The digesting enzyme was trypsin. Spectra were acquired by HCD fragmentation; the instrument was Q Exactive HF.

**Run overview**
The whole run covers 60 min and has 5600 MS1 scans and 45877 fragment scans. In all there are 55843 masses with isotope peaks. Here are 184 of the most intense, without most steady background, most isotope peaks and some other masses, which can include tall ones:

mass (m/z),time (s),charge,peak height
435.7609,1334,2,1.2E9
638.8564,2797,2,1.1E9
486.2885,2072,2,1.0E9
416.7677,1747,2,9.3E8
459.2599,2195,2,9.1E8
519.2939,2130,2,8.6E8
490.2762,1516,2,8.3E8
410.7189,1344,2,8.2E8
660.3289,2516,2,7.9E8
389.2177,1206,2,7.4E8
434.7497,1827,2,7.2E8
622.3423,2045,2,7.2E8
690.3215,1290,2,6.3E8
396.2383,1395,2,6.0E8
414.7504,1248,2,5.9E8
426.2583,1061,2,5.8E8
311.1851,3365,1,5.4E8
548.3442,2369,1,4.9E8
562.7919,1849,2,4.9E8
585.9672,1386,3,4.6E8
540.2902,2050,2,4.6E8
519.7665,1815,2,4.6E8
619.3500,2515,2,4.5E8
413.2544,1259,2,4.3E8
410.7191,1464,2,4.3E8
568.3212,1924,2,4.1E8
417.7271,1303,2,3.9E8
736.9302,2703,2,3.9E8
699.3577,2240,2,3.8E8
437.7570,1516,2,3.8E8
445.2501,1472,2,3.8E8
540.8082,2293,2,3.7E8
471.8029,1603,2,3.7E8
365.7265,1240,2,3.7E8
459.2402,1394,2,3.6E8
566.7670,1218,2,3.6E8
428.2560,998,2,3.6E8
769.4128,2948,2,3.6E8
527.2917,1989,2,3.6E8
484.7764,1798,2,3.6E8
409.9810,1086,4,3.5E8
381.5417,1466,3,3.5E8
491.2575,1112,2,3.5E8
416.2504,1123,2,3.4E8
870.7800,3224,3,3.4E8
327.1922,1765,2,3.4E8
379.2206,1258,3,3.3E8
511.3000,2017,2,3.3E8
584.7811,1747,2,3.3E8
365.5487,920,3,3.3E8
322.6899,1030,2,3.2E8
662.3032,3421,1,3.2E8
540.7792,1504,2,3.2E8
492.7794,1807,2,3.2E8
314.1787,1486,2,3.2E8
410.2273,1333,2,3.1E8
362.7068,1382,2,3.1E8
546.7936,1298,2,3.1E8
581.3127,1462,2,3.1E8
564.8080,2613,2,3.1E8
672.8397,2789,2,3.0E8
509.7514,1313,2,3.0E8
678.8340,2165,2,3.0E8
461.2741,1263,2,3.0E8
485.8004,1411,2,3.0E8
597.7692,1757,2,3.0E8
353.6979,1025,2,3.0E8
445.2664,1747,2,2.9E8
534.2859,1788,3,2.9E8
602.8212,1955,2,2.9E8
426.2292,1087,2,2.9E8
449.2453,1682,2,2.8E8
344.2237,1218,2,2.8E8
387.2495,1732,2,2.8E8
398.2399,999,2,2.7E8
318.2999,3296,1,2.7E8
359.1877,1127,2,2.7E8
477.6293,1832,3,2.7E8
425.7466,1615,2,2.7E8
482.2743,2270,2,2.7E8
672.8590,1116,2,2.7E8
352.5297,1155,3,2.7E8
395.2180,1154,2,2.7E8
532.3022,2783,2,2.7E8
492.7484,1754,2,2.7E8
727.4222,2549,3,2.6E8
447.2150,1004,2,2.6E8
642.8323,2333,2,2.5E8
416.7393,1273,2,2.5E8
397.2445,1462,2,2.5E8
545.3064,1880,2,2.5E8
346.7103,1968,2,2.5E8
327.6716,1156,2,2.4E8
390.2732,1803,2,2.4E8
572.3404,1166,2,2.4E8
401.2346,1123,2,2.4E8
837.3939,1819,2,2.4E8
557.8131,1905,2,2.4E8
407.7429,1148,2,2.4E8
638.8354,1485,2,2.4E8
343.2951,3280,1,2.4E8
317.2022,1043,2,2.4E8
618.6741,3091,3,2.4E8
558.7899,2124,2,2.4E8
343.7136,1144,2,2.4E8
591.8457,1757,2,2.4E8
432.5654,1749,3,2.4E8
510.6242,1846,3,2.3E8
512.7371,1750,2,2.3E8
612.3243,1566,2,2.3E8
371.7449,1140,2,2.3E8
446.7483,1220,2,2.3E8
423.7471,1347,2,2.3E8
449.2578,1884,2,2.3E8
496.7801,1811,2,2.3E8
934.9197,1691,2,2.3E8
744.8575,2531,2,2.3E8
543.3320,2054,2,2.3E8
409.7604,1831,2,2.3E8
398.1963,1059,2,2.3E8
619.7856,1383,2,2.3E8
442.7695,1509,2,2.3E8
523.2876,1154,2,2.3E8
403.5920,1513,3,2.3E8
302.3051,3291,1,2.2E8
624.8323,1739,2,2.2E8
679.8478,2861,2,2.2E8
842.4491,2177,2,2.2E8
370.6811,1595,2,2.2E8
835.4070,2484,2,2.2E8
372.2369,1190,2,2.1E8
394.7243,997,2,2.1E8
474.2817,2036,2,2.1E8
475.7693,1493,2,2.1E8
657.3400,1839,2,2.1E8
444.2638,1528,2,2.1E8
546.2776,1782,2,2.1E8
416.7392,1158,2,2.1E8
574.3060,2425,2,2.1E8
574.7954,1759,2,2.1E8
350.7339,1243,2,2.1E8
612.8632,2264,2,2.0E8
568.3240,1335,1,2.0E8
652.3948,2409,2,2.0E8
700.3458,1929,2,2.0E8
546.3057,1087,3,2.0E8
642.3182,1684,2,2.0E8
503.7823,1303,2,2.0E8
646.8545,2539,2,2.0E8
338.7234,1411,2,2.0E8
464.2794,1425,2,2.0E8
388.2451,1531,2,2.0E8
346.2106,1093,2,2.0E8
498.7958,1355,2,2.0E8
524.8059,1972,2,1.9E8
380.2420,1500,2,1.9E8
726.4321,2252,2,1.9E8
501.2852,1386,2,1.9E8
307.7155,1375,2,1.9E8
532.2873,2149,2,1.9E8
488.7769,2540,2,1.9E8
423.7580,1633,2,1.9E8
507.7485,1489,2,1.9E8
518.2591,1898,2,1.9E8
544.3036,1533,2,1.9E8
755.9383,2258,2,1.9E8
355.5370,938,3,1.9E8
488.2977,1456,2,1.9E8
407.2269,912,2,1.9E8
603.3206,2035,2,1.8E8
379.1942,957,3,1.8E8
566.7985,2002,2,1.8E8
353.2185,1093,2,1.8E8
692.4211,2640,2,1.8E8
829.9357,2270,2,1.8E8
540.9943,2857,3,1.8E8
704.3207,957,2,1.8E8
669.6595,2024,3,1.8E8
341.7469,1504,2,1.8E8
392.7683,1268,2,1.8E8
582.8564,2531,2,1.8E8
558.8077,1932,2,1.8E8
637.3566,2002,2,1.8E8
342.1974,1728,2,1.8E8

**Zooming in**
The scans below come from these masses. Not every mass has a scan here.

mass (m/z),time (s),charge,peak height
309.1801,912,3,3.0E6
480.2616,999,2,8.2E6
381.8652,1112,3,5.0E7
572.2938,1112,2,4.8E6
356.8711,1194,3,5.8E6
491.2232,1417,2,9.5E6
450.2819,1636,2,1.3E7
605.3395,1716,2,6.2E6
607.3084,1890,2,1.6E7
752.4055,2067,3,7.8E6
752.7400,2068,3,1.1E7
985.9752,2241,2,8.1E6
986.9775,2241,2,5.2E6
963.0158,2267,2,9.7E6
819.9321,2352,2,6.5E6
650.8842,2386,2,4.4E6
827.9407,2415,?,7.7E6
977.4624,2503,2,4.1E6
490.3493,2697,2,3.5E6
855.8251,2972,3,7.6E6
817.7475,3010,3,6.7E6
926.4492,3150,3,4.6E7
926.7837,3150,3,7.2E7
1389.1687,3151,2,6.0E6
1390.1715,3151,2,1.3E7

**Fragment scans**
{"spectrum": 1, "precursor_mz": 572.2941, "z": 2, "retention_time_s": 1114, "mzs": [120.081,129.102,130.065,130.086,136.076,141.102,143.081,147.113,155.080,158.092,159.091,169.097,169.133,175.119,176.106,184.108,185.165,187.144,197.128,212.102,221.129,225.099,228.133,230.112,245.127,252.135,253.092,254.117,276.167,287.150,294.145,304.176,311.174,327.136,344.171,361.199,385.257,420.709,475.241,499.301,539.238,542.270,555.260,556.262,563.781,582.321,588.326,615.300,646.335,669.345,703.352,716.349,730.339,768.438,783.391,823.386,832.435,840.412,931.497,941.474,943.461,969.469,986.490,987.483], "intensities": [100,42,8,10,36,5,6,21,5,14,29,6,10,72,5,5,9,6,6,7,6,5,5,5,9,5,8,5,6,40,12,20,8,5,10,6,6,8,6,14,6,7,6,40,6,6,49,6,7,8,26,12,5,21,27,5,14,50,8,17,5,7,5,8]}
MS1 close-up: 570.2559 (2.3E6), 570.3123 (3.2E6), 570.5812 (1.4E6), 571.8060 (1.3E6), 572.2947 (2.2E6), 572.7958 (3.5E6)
Peak assignments:
120.081 Imm-F
158.092 y1-NH3
159.091 Imm-W
175.119 y1
225.099 int. HD-CO
228.133 int. LN
253.092 int. HD
287.150 b2-NH3
304.176 b2
344.171 y2-NH3
361.199 y2
420.709 y6++
475.241 y3
539.238 b4-NH3
556.262 b4
563.781 prec-NH3++
588.326 y4
669.345 b5
703.352 y5
783.391 b6
823.386 y6-NH3
840.412 y6
941.474 a7
969.469 b7
Potential peptides:
* FRHDLNWR - high, 99%

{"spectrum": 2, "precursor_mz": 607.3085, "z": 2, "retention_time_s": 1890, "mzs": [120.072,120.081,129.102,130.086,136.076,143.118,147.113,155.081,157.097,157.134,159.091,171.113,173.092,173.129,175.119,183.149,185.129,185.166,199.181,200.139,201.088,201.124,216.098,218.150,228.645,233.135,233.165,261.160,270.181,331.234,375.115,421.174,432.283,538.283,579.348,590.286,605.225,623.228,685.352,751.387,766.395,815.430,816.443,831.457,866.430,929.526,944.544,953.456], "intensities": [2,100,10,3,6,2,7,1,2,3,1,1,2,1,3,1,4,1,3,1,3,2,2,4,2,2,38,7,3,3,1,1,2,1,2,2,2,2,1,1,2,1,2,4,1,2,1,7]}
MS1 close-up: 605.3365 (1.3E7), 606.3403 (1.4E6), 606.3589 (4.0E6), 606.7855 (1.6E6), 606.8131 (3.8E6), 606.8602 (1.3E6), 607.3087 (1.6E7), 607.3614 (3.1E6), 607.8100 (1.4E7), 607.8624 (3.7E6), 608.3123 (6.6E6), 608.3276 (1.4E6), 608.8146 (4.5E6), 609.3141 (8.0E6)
Peak assignments:
120.081 Imm-F
129.102 y1-H2O
130.086 y1-NH3
147.113 y1
157.134 int. IA-CO
185.129 int. IA
200.139 y2-H2O
201.124 y2-NH3
218.150 y2
233.165 a2
261.160 b2
331.234 y3
375.115 int. SDGD
421.174 int. GDFT
432.283 y4
579.348 y5
866.430 y8
953.456 y9
Potential peptides:
* FLSDGDFTIAK - high, 99%

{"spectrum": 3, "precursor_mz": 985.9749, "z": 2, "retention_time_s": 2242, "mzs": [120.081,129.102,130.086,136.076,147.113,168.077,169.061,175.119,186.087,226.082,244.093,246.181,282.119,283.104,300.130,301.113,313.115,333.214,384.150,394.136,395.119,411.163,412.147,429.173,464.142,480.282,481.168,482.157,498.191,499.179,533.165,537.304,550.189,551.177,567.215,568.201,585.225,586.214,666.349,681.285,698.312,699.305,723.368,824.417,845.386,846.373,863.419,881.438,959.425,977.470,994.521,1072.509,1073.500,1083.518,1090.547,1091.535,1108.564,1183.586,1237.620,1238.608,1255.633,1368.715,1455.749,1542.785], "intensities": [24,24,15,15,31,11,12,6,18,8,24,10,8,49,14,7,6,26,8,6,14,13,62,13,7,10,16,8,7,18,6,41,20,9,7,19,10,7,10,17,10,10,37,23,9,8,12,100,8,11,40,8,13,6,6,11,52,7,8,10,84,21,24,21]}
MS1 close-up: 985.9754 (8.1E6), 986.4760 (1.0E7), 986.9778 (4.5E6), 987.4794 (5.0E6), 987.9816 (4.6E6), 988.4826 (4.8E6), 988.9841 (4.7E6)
Peak assignments:
120.081 Imm-F
129.102 y1-H2O
130.086 y1-NH3
147.113 y1
168.077 b2-H2O
169.061 b2-NH3
186.087 b2
226.082 int. NE-H2O
244.093 int. NE
246.181 y2
282.119 b3-H2O
283.104 b3-NH3
300.130 b3
301.113 int. GNE
333.214 y3
411.163 b4-H2O
412.147 b4-NH3
429.173 b4
480.282 y4
498.191 b5-H2O
499.179 b5-NH3
537.304 y5
585.225 b6-H2O
586.214 b6-NH3
666.349 y6
698.312 b7-H2O
723.368 y7
824.417 y8
845.386 b8-H2O
863.419 y9-H2O
881.438 y9
959.425 b9-H2O
977.470 prec-NH3++
994.521 y10
1072.509 b10-H2O
1073.500 b10-NH3
1090.547 y11-H2O
1091.535 y11-NH3
1108.564 y11
1237.620 y12-H2O
1238.608 y12-NH3
1255.633 y12
1368.715 y13
1455.749 y14
1542.785 y15
Potential peptides:
* QGNESSIFNLGTGEGFSVK - high, 99%

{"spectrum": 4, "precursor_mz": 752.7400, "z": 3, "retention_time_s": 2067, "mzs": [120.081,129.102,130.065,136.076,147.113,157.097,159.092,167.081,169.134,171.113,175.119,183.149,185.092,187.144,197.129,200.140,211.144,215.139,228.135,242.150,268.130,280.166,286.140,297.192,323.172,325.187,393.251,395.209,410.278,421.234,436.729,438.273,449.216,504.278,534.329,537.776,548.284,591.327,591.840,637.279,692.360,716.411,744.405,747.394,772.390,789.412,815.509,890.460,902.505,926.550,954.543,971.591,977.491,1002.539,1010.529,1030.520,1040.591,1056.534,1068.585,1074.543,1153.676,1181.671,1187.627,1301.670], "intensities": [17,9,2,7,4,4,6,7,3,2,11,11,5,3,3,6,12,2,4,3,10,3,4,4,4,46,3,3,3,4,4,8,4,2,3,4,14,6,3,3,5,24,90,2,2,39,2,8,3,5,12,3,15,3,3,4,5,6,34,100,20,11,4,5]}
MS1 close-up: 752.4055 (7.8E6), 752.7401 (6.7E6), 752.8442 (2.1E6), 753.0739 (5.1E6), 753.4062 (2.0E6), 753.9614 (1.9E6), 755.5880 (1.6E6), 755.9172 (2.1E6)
Peak assignments:
136.076 Imm-Y
157.097 int. PS-CO
167.081 int. PS-H2O
169.134 int. VP-CO
175.119 y1
183.149 int. PL-CO
185.092 int. PS
197.129 int. VP
200.140 int. LN-CO
211.144 int. PL
228.135 int. LN
268.130 int. PST-H2O
286.140 int. PST
323.172 b5++
325.187 int. PLN
393.251 int. VPVP
395.209 y7++
421.234 b7++
436.729 y8-H2O++
438.273 int. PLNL
449.216 b3
504.278 y4
537.776 y10++
548.284 b4
692.360 y6
716.411 a6
744.405 b6
772.390 y7-NH3
789.412 y7
890.460 y8
926.550 a8
954.543 b8
977.491 y9
1040.591 a9
1056.534 y10-H2O
1068.585 b9
1074.543 y10
1153.676 a10
1181.671 b10
1187.627 y11
1301.670 y12
Potential peptides:
* RYEVPVPLNLPSTPTSSIER picked at isotope +1 - high, 99%

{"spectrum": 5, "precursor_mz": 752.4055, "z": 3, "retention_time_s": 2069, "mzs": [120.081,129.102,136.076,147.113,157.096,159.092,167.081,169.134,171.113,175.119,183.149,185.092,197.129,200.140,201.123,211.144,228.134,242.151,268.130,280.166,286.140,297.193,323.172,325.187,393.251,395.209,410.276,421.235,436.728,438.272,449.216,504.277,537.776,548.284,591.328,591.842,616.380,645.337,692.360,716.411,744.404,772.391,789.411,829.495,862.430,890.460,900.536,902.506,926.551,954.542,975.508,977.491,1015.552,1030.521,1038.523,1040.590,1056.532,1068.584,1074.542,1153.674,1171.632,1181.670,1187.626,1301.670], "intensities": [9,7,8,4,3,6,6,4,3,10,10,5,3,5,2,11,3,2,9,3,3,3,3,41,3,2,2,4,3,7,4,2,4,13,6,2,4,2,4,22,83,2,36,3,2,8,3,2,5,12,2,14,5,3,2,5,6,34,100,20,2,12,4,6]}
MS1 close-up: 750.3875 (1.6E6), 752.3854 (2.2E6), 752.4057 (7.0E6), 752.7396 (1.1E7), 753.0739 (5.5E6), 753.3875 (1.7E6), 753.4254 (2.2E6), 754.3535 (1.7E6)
Peak assignments:
136.076 Imm-Y
157.096 int. PS-CO
167.081 int. PS-H2O
169.134 int. VP-CO
175.119 y1
183.149 int. PL-CO
185.092 int. PS
197.129 int. VP
200.140 int. LN-CO
201.123 int. SI
211.144 int. PL
228.134 int. LN
268.130 int. PST-H2O
286.140 int. PST
323.172 b5++
325.187 int. PLN
393.251 int. VPVP
395.209 y7++
421.235 b7++
436.728 y8-H2O++
438.272 int. PLNL
449.216 b3
504.277 y4
537.776 y10++
548.284 b4
645.337 b5
692.360 y6
716.411 a6
744.404 b6
772.391 y7-NH3
789.411 y7
890.460 y8
926.551 a8
954.542 b8
977.491 y9
1040.590 a9
1056.532 y10-H2O
1068.584 b9
1074.542 y10
1153.674 a10
1181.670 b10
1187.626 y11
1301.670 y12
Potential peptides:
* RYEVPVPLNLPSTPTSSIER - high, 99%

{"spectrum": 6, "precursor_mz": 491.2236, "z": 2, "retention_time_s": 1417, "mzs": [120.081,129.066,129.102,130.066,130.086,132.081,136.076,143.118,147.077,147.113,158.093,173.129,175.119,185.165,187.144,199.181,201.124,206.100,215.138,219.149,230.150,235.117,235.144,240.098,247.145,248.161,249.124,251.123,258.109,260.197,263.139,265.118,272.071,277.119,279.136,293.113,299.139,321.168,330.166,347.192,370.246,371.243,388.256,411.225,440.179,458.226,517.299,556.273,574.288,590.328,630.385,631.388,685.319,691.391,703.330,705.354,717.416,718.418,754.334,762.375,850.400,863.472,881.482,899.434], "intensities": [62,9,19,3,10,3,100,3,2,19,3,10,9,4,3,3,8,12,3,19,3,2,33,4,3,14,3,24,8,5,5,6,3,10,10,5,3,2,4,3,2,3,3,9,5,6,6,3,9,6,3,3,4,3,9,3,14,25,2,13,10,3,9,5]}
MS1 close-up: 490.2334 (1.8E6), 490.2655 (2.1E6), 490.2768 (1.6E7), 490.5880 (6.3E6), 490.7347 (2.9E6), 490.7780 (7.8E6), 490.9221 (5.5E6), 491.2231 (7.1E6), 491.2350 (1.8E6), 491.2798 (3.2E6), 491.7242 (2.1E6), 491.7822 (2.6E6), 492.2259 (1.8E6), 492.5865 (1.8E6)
Peak assignments:
120.081 Imm-F
129.102 y1-H2O
130.086 y1-NH3
136.076 Imm-Y
147.113 y1
230.150 y2-H2O
248.161 y2
249.124 int. FE-CO
251.123 a2
265.118 int. YT
277.119 int. FE
279.136 y4-NH3++
293.113 int. EY
411.225 y3
440.179 int. FEY
556.273 y4-H2O
574.288 y4
685.319 y5-H2O
703.330 y5
850.400 y6
Potential peptides:
* MFEYYTK - high, 99%

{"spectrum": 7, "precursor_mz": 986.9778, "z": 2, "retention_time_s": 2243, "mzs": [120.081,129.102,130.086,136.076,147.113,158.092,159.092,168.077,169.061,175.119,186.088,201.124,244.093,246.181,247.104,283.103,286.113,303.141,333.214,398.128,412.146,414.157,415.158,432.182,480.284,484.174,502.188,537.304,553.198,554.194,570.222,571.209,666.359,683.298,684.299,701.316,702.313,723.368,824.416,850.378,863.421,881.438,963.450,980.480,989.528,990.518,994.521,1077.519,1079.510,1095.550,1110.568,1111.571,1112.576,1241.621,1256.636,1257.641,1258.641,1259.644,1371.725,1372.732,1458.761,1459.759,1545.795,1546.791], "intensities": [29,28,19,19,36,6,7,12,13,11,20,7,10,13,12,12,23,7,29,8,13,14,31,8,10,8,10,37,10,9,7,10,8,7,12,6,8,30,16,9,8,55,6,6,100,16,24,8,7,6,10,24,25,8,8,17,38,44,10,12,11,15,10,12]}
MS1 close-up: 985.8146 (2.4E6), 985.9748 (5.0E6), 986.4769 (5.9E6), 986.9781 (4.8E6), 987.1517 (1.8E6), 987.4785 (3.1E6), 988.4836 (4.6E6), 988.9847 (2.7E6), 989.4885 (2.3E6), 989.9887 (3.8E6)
Peak assignments:
120.081 Imm-F
129.102 y1-H2O
130.086 y1-NH3
147.113 y1
158.092 a2
168.077 b2-H2O
169.061 b2-NH3
186.088 b2
244.093 int. GEG
246.181 y2
283.103 b3-NH3
333.214 y3
412.146 b4-NH3
480.284 y4
537.304 y5
723.368 y7
824.416 y8
863.421 y9-H2O
881.438 y9
994.521 y10
Potential peptides:
* QGNESSIFNLGTGEGFSVK picked at isotope +2 - fairly high, 90%
* QGNESSIFN(deam)LGTGEGFSVK picked at isotope +1 - very low, 5%
Either deamidation, or the instrument picked a heavier isotope.

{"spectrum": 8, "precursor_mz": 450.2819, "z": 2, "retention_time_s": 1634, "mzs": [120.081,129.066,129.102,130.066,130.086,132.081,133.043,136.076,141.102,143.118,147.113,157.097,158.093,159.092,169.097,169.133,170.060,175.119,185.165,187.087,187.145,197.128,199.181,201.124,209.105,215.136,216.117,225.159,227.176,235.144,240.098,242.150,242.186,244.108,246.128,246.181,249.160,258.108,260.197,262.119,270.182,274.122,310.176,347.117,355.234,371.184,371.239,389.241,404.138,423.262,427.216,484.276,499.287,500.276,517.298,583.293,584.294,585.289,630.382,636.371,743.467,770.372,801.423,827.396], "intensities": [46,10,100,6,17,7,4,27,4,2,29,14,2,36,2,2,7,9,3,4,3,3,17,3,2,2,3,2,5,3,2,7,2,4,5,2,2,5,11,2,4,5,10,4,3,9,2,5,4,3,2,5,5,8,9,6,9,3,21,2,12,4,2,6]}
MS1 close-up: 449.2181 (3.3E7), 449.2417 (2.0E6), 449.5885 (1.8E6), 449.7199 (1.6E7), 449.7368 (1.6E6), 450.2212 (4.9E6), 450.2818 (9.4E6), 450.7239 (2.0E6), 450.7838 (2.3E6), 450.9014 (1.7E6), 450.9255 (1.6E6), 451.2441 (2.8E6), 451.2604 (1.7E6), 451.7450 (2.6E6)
Peak assignments:
129.102 a2
130.086 y1-NH3
147.113 y1
157.097 b2
199.181 int. IL-CO
227.176 int. IL
240.098 int. QE-H2O
242.150 int. LQ
242.186 a3
258.108 int. QE
260.197 y2
270.182 b3
355.234 int. ILQ
389.241 y3
484.276 int. ILQE
499.287 y4-H2O
500.276 y4-NH3
517.298 y4
630.382 y5
743.467 y6
Potential peptides:
* GVILQELK - high, 99%

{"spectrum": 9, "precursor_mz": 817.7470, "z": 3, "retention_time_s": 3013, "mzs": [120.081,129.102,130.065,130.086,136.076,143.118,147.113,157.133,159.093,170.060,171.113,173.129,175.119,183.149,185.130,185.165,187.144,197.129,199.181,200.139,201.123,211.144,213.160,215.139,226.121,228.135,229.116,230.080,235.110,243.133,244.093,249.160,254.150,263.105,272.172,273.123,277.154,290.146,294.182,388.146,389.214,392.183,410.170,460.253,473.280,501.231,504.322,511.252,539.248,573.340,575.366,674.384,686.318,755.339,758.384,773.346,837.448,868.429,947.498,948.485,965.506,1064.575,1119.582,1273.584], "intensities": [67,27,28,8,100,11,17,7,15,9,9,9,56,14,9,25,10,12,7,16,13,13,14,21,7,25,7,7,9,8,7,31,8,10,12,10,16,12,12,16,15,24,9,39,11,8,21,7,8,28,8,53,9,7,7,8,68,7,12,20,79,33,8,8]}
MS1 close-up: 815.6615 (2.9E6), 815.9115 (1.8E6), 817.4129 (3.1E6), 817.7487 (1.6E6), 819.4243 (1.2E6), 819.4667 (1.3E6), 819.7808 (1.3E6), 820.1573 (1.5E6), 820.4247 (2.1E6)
Peak assignments:
120.081 Imm-F
136.076 Imm-Y
143.118 int. IG-CO
157.133 int. LA-CO
171.113 int. IG
173.129 int. SI-CO
175.119 y1
185.130 int. LA
185.165 int. LV-CO
187.144 int. TL-CO
197.129 int. TL-H2O
200.139 int. VQ-CO
201.123 int. SI
213.160 int. LV
215.139 int. TL
228.135 int. VQ
230.080 int. ND
235.110 int. FS
249.160 a2
263.105 int. DF
273.123 y2-NH3
277.154 b2
290.146 y2
388.146 int. GTND
389.214 y3
392.183 b3
410.170 int. DFF
460.253 y4
511.252 a4
539.248 b4
573.340 y5
674.384 y6
686.318 b5
755.339 b6-H2O
773.346 b6
837.448 y7
868.429 b7-H2O
947.498 y8-H2O
948.485 y8-NH3
965.506 y8
1064.575 y9
1273.584 b11
Potential peptides:
* YLDFFSIGTNDLVQYTLAVDR picked at isotope +1 - high, 99%

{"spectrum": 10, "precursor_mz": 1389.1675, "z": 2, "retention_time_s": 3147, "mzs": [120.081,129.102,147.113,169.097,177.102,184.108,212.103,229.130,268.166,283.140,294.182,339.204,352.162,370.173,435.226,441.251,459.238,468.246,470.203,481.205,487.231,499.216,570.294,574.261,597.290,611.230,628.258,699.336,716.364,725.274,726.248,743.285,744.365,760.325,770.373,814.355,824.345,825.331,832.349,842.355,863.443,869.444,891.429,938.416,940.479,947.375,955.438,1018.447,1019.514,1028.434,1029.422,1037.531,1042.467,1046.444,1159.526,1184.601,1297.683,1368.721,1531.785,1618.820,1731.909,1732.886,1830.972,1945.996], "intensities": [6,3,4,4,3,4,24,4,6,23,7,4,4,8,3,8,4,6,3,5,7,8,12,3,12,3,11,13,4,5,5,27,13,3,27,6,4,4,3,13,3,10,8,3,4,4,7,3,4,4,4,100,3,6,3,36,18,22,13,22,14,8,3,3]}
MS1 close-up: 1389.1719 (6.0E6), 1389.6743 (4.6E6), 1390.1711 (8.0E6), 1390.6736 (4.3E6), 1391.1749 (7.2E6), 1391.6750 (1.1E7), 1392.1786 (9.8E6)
Peak assignments:
120.081 Imm-F
129.102 y1-H2O
147.113 y1
169.097 int. PA
177.102 a2
184.108 int. PN-CO
212.103 int. PN
268.166 int. PAV
283.140 int. PNA
294.182 y2
339.204 int. PAVA
370.173 int. PNAS
435.226 int. LSYA
441.251 y3
459.238 a5
468.246 int. PAVAE
470.203 b5-NH3
487.231 b5
499.216 int. PNASE
570.294 y4
574.261 b6
597.290 int. PAVAEE
628.258 int. PNASEE
699.336 y5
770.373 y6
832.349 b8
869.444 y7
940.479 y8
947.375 b9
1018.447 a10
1019.514 y9-H2O
1028.434 b10-H2O
1029.422 b10-NH3
1037.531 y9
1046.444 b10
1159.526 b11
1184.601 y10
1297.683 y11
1368.721 y12
1531.785 y13
1618.820 y14
1731.909 y15
1830.972 y16
1945.996 y17
Potential peptides:
* GFPNASEEDVLSYALFPAVAEEFFK - high, 99%

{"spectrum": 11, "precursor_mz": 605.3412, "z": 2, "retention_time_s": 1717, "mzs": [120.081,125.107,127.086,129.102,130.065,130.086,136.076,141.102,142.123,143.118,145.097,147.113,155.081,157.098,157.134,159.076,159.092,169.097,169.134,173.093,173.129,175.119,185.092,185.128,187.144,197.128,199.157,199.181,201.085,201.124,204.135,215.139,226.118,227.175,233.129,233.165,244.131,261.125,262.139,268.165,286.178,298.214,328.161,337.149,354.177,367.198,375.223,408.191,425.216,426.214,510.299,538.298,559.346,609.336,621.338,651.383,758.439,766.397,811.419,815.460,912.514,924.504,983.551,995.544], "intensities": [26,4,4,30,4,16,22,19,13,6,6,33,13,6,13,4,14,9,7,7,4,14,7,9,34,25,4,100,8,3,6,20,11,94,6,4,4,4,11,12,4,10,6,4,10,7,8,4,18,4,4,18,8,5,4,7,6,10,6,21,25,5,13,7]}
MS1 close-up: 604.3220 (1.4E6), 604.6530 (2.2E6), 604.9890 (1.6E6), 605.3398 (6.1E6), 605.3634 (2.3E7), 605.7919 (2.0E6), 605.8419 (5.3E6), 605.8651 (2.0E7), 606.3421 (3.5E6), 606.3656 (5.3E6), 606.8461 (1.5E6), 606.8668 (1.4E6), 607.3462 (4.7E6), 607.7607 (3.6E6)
Peak assignments:
129.102 y1-H2O
130.086 y1-NH3
136.076 Imm-Y
147.113 y1
187.144 a2
197.128 b2-H2O
204.135 y2
215.139 b2
268.165 b3-H2O
286.178 b3
367.198 y3
811.419 y7
924.504 y8
995.544 y9
Potential peptides:
* ITALETTLYGK - high, 99%

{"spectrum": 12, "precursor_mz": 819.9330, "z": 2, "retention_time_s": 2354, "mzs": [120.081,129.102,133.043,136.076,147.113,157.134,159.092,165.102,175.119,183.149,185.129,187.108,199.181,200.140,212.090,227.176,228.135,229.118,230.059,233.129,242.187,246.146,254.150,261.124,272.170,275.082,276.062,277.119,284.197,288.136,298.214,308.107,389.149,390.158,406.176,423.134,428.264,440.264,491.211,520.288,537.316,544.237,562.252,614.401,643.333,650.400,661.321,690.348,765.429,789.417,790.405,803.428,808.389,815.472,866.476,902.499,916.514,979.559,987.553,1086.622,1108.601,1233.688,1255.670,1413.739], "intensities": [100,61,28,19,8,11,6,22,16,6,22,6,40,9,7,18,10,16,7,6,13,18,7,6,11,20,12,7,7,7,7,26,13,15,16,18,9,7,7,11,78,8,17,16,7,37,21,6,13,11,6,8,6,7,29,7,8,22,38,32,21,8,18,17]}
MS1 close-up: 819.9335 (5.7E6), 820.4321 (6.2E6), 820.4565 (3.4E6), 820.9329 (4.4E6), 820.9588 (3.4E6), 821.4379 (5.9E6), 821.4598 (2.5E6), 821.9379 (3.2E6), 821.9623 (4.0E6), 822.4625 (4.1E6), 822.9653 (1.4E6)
Peak assignments:
120.081 Imm-F
133.043 Imm-C(cam)
136.076 Imm-Y
157.134 a2
185.129 b2
228.135 y2-H2O
229.118 y2-NH3
246.146 y2
298.214 b3
389.149 y3-NH3
406.176 y3
491.211 int. PYET
562.252 int. PYETA
661.321 int. PYETAV
815.472 b7
916.514 b8
987.553 b9
1086.622 b10
1233.688 b11
Potential peptides:
* IALKPYETAVFC(cam)NL - high, 99%
Looks chimeric with: LLGTFELTDIPPAPR/2 at m/z 820.45, with y1 175.119, b2 227.176, y2 272.170, b3 284.197, y4 440.264, y5 537.316, y6 650.400, y7 765.429, y8 866.476, y9 979.559, y10 1108.601, y11 1255.670, y13 1413.739

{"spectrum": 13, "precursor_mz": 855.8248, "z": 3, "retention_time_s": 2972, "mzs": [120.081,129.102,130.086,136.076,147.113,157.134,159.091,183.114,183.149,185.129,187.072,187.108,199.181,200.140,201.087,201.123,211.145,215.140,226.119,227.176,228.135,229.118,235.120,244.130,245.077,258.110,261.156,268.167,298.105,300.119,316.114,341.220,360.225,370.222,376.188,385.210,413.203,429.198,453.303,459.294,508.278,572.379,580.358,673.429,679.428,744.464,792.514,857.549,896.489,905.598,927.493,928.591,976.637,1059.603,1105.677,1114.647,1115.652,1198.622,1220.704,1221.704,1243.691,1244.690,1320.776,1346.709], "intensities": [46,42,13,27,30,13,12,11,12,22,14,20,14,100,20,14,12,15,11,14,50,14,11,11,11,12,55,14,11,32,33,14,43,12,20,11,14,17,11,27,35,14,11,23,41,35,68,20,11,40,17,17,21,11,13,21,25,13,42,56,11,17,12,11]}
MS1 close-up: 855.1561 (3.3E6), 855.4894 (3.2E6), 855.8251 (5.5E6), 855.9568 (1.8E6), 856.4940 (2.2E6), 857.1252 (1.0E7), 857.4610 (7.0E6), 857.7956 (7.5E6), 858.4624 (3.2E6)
Peak assignments: nothing assigned
Potential peptides: unassigned

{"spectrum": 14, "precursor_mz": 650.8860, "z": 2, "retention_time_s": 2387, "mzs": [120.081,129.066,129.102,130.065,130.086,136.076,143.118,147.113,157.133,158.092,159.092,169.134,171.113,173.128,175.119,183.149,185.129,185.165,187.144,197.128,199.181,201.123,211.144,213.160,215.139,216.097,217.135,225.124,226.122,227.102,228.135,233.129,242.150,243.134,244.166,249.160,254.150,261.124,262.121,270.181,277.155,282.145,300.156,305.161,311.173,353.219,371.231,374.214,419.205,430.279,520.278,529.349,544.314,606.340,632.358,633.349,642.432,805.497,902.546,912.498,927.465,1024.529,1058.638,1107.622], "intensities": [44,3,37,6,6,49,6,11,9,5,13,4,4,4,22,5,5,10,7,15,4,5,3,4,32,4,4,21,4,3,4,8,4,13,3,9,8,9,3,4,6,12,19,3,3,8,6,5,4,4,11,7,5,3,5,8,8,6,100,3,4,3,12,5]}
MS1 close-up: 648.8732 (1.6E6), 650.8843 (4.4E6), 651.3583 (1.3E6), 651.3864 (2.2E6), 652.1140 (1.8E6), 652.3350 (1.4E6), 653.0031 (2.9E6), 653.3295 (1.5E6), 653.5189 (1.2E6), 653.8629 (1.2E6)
Peak assignments:
136.076 Imm-Y
143.118 int. IG-CO
157.133 int. AI-CO
158.092 y1-NH3
169.134 int. VP-CO
171.113 int. IG
175.119 y1
185.129 int. AI
185.165 int. IV-CO
197.128 int. VP
213.160 int. IV
215.139 a2
225.124 b2-H2O
233.129 int. PY-CO
243.134 b2
249.160 int. YI-CO
254.150 int. GVP
261.124 int. PY
270.181 int. IGV
277.155 int. YI
282.145 b3-H2O
300.156 b3
430.279 y4
529.349 y5
544.314 int. PYIVA
642.432 y6
805.497 y7
902.546 y8
1058.638 y10
Potential peptides:
* EIGVPYIVAIAR - high, 99%

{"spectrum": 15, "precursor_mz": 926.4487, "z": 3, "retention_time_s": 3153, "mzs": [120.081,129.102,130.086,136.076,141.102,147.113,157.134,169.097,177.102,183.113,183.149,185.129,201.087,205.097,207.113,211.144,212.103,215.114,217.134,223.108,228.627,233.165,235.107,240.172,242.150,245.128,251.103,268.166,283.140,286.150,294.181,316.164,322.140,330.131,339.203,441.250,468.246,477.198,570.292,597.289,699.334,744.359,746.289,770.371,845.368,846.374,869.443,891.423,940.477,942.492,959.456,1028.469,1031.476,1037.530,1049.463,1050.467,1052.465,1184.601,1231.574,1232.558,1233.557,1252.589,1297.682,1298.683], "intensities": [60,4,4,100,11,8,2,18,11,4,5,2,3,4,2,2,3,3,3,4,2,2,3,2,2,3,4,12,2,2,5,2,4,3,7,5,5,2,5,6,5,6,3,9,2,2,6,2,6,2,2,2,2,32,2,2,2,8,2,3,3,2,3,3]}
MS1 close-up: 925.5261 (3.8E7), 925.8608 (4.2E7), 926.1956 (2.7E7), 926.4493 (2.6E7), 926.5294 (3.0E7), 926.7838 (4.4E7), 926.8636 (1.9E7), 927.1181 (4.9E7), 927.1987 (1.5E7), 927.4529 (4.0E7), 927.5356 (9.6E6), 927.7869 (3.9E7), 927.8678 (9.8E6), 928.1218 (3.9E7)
The same neutral mass as scan 10, in a different charge state and at about the same time. The peaks in common include that scan's y4, y5, y6, y7, y8, y9, y10 and y11.
Peak assignments:
120.081 Imm-F
129.102 y1-H2O
130.086 y1-NH3
136.076 Imm-Y
141.102 int. PA-CO
147.113 y1
157.134 int. AL-CO
169.097 int. PA
177.102 a2
185.129 int. AL
201.087 int. AE
205.097 b2
207.113 int. YA-CO
212.103 int. PN
217.134 int. FP-CO
223.108 int. SY-CO
235.107 int. YA
242.150 int. AVA
245.128 int. FP
251.103 int. SY
268.166 int. PAV
283.140 int. PNA
294.181 y2
316.164 int. FPA
322.140 int. SYA
330.131 int. AEE
339.203 int. PAVA
441.250 y3
468.246 int. PAVAE
477.198 int. AEEF
570.292 y4
597.289 int. PAVAEE
699.334 y5
770.371 y6
869.443 y7
940.477 y8
1037.530 y9
1184.601 y10
1297.682 y11
1298.683 y11 iso1
Potential peptides:
* GFPNASEEDVLSYALFPAVAEEFFK - high, 99%

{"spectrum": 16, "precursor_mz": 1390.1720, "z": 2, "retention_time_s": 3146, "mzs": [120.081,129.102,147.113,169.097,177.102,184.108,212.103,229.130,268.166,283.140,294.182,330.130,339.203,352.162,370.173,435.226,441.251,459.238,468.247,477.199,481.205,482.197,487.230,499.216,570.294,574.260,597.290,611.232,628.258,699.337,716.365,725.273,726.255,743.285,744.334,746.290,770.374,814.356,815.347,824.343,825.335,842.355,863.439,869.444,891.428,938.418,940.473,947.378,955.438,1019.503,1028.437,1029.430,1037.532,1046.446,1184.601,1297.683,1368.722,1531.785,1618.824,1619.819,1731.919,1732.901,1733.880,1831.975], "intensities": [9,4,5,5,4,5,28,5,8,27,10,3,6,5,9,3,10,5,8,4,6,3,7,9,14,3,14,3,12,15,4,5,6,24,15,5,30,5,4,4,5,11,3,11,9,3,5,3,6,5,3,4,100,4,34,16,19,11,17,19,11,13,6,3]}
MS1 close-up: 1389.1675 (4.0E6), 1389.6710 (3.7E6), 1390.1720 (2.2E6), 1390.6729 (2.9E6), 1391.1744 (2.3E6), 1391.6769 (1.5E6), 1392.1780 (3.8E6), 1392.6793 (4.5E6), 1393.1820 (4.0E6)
Peak assignments:
120.081 Imm-F
129.102 y1-H2O
147.113 y1
169.097 int. PA
177.102 a2
184.108 int. PN-CO
212.103 int. PN
268.166 int. PAV
283.140 int. PNA
294.182 y2
330.130 int. AEE
339.203 int. PAVA
370.173 int. PNAS
435.226 int. LSYA
441.251 y3
459.238 a5
468.247 int. PAVAE
477.199 int. AEEF
487.230 b5
499.216 int. PNASE
570.294 y4
574.260 b6
597.290 int. PAVAEE
628.258 int. PNASEE
699.337 y5
770.374 y6
869.444 y7
940.473 y8
947.378 b9
1028.437 b10-H2O
1037.532 y9
1046.446 b10
1184.601 y10
1297.683 y11
1368.722 y12
1531.785 y13
1618.824 y14
1619.819 y14 iso1
1731.919 y15
Potential peptides:
* GFPNASEEDVLSYALFPAVAEEFFK picked at isotope +2 - high, 99%

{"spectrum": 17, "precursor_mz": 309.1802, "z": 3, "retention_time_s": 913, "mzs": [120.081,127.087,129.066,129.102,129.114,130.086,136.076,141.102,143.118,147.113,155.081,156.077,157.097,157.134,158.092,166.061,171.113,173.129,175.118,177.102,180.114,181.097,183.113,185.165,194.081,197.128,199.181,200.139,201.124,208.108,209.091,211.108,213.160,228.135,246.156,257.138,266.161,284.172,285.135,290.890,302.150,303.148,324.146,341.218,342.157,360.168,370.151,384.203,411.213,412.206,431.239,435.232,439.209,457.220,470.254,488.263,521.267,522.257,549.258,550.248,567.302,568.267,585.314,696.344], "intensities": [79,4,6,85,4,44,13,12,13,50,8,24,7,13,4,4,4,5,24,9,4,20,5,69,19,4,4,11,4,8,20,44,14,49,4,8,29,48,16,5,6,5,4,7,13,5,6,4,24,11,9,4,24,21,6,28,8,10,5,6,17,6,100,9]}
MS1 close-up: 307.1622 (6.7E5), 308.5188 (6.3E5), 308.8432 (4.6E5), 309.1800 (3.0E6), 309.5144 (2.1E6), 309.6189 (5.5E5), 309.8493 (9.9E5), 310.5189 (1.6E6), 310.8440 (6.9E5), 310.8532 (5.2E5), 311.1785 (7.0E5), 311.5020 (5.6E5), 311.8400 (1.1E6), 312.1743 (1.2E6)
Peak assignments:
120.081 Imm-F
127.087 int. PG-CO
129.102 y1-H2O
130.086 y1-NH3
147.113 y1
155.081 int. PG
185.165 a2
200.139 int. VQ-CO
213.160 b2
228.135 int. VQ
257.138 int. FH-CO
266.161 y2-H2O
284.172 y2
285.135 int. FH
302.150 int. PGF
341.218 b3
342.157 int. GFH
431.239 y3
439.209 int. PGFH
470.254 y4-H2O
488.263 y4
585.314 y5
696.344 y6-NH3
Potential peptides:
* IVQPGFHK - high, 99%

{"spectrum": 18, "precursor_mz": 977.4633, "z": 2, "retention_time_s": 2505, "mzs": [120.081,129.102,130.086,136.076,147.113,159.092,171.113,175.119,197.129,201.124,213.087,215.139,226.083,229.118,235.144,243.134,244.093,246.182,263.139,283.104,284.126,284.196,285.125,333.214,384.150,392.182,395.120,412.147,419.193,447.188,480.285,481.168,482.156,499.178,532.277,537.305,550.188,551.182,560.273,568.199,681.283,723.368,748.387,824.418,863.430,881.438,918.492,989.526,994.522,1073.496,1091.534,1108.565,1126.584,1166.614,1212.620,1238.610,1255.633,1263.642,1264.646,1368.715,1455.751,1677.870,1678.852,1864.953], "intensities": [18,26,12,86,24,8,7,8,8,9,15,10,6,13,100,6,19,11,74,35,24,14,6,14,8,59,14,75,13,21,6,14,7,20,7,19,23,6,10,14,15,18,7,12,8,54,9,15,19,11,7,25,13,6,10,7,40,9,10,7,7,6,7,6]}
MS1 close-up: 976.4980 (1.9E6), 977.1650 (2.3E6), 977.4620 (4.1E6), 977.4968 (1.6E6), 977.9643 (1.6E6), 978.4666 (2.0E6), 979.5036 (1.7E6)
Relative to scan 3, this peptide measures about 17.02 Da lighter. The peaks in common include scan 3's y7, y8, y9, y10, y11, y12, y13 and y14. Shifted by that mass: that scan's b3 to 283.104, b4 to 412.147.
Peak assignments:
120.081 Imm-F
129.102 y1-H2O
130.086 y1-NH3
147.113 y1
171.113 int. LG
201.124 int. SI
226.083 int. NE-H2O
244.093 int. NE
246.182 y2
283.104 b3
333.214 y3
384.150 a4
395.120 b4-NH3
412.147 b4
480.285 y4
481.168 b5-H2O
482.156 b5-NH3
499.178 b5
537.305 y5
568.199 b6-H2O
681.283 b7-H2O
723.368 y7
824.418 y8
863.430 y9-H2O
881.438 y9
994.522 y10
1073.496 b10
1091.534 y11-NH3
1108.565 y11
1238.610 y12-NH3
1255.633 y12
1368.715 y13
1455.751 y14
Potential peptides:
* (pyro)-QGNESSIFNLGTGEGFSVK - high, 99%
Looks chimeric with: YVELPDAYISVTEALHHAGIANSTEVK/3 at m/z 976.50, with b2 263.139, b3 392.182, y7 748.387, y9 918.492, y10 989.526, y11 1126.584, y12 1263.642

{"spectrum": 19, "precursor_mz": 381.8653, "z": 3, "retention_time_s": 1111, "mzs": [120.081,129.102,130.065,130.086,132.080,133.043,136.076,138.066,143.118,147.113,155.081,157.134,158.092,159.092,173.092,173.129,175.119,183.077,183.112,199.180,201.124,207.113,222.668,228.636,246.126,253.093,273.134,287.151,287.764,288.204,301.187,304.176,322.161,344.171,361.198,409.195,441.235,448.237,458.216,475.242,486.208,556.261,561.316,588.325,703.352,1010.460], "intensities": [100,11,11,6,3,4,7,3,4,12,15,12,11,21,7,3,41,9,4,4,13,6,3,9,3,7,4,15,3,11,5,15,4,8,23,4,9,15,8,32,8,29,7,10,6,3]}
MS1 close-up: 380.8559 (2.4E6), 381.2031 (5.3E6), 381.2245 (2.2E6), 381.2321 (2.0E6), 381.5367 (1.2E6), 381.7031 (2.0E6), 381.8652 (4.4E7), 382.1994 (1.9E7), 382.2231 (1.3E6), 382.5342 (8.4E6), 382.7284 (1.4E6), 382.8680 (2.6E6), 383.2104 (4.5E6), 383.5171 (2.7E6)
The same neutral mass as scan 1, in a different charge state and at about the same time. Shared peaks include that scan's b2, b4, y1, y2, y3, y4 and y5.
Peak assignments:
120.081 Imm-F
158.092 y1-NH3
159.092 Imm-W
175.119 y1
253.093 int. HD
287.151 b2-NH3
304.176 b2
344.171 y2-NH3
361.198 y2
409.195 int. RHD
441.235 b3
458.216 y3-NH3
475.242 y3
556.261 b4
588.325 y4
703.352 y5
Potential peptides:
* FRHDLNWR - high, 99%

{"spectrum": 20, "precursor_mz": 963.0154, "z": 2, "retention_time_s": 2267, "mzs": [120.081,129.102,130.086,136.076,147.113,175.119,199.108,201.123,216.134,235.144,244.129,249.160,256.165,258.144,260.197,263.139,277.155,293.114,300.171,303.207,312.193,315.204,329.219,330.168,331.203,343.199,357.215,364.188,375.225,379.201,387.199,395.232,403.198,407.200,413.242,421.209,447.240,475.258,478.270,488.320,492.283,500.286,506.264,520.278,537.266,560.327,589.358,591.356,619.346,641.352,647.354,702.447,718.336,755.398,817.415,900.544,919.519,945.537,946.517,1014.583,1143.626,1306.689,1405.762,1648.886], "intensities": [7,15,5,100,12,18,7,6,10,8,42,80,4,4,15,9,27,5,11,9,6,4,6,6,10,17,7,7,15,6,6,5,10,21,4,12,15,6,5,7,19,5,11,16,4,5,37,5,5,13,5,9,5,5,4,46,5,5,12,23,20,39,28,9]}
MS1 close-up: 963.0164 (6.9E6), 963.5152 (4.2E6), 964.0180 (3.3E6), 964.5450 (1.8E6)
Peak assignments:
129.102 y1-H2O
130.086 y1-NH3
136.076 Imm-Y
147.113 y1
199.108 int. PT
201.123 int. IS
235.144 int. VY-CO
244.129 int. SGV
249.160 a2
256.165 int. GVV
258.144 int. ISG
260.197 y2
263.139 int. VY
277.155 b2
293.114 int. YE
312.193 int. PTI
330.168 int. TID
343.199 int. SGVV
357.215 y3-H2O
364.188 b3
375.225 y3
403.198 b4-H2O
413.242 int. PTIT
421.209 b4
492.283 a5
520.278 b5
589.358 y5
591.356 a6
619.346 b6
641.352 int. PTITID
702.447 y6
900.544 y8
1014.583 y9
1143.626 y10
1306.689 y11
1405.762 y12
1648.886 y15
Potential peptides:
* YISGVVYENPTITIDLK - high, 99%

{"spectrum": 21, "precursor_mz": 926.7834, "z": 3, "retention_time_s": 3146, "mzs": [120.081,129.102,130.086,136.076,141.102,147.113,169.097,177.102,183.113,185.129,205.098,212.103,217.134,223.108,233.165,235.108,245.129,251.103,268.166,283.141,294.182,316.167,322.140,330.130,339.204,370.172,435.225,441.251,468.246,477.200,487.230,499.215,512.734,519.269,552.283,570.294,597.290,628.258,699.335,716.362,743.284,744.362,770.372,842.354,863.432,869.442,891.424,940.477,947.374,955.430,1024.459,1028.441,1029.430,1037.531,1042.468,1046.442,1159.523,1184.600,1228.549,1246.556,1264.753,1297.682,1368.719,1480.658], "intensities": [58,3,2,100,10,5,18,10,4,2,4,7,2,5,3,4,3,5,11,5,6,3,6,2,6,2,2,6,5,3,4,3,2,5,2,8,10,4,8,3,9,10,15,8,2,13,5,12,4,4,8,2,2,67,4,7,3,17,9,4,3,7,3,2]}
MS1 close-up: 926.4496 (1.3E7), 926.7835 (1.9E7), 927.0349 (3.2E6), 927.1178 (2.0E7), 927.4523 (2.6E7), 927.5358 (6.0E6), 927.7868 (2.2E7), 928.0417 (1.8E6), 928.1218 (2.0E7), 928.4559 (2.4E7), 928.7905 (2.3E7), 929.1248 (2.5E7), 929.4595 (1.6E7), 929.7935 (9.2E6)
Peak assignments:
120.081 Imm-F
129.102 y1-H2O
130.086 y1-NH3
136.076 Imm-Y
141.102 int. PA-CO
147.113 y1
169.097 int. PA
177.102 a2
185.129 int. AL
205.098 b2
212.103 int. PN
217.134 int. FP-CO
223.108 int. SY-CO
235.108 int. YA
245.129 int. FP
251.103 int. SY
268.166 int. PAV
283.141 int. PNA
294.182 y2
316.167 int. FPA
322.140 int. SYA
330.130 int. AEE
339.204 int. PAVA
370.172 int. PNAS
435.225 y7++
441.251 y3
468.246 int. PAVAE
477.200 int. AEEF
487.230 b5
499.215 int. PNASE
519.269 y9++
552.283 y4-H2O
570.294 y4
597.290 int. PAVAEE
628.258 int. PNASEE
699.335 y5
770.372 y6
869.442 y7
940.477 y8
947.374 b9
1028.441 b10-H2O
1037.531 y9
1046.442 b10
1159.523 b11
1184.600 y10
1228.549 b12-H2O
1246.556 b12
1297.682 y11
1368.719 y12
1480.658 b14
Potential peptides:
* GFPNASEEDVLSYALFPAVAEEFFK picked at isotope +1 - high, 99%

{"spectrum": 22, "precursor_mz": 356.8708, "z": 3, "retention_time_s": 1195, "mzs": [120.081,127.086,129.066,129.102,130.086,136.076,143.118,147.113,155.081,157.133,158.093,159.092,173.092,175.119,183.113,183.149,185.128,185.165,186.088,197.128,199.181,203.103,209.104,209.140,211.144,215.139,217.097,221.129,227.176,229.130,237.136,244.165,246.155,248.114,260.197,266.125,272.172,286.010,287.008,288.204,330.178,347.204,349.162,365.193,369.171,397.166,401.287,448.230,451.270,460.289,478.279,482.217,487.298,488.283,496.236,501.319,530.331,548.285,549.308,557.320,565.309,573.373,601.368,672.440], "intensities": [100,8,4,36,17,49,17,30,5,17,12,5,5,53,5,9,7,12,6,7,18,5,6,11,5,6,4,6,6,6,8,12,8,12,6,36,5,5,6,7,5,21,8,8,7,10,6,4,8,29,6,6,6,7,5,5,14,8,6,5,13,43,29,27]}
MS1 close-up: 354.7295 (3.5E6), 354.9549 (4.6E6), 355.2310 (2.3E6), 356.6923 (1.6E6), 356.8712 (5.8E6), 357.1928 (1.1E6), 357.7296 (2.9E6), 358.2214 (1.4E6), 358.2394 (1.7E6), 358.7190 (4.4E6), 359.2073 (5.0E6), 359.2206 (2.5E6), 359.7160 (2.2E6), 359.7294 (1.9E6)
Peak assignments:
158.093 y1-NH3
175.119 y1
229.130 y2-NH3
246.155 y2
266.125 int. GAH
330.178 y3-NH3
347.204 y3
365.193 int. GAHV
369.171 a4
397.166 b4
460.289 y4
496.236 b5
573.373 y5
672.440 y6
Potential peptides:
* MGAHVLLTAR - high, 99%

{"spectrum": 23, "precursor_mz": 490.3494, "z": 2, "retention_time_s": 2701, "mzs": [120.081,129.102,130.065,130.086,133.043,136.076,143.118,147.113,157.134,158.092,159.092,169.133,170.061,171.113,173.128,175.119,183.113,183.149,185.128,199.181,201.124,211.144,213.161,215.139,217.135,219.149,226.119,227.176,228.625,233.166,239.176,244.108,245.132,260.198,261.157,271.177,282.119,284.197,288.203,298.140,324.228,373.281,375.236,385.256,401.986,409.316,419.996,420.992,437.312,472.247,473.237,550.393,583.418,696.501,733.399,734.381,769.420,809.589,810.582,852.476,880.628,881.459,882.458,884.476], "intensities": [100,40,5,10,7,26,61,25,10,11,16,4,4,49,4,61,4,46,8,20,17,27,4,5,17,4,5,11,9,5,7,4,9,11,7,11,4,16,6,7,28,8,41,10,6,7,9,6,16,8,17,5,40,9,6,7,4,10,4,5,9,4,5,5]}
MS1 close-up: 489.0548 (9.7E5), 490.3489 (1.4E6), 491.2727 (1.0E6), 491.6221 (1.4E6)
Peak assignments:
129.102 y1-H2O
130.086 y1-NH3
143.118 a2
147.113 y1
171.113 b2
260.198 y2
284.197 b3
324.228 int. LLP
373.281 y3
437.312 int. LLPL
583.418 y5
696.501 y6
809.589 y7
880.628 y8
Potential peptides:
* VALLPLLLK - fairly high, 95%

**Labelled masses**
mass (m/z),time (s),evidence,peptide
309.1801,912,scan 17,IVQPGFHK
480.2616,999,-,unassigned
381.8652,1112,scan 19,FRHDLNWR
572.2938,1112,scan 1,FRHDLNWR
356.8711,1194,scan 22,MGAHVLLTAR
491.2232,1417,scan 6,MFEYYTK
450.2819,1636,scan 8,GVILQELK
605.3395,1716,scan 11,ITALETTLYGK
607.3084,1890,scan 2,FLSDGDFTIAK
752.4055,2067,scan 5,RYEVPVPLNLPSTPTSSIER
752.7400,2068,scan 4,RYEVPVPLNLPSTPTSSIER picked at isotope +1
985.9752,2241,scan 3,QGNESSIFNLGTGEGFSVK
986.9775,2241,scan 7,QGNESSIFNLGTGEGFSVK picked at isotope +2
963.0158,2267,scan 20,YISGVVYENPTITIDLK
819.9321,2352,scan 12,IALKPYETAVFC(cam)NL
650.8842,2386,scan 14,EIGVPYIVAIAR
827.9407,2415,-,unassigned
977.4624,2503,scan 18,(pyro)-QGNESSIFNLGTGEGFSVK
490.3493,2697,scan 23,VALLPLLLK
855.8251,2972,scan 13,unassigned
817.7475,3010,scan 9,YLDFFSIGTNDLVQYTLAVDR picked at isotope +1
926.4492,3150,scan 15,GFPNASEEDVLSYALFPAVAEEFFK
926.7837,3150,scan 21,GFPNASEEDVLSYALFPAVAEEFFK picked at isotope +1
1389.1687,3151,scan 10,GFPNASEEDVLSYALFPAVAEEFFK
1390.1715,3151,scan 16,GFPNASEEDVLSYALFPAVAEEFFK picked at isotope +2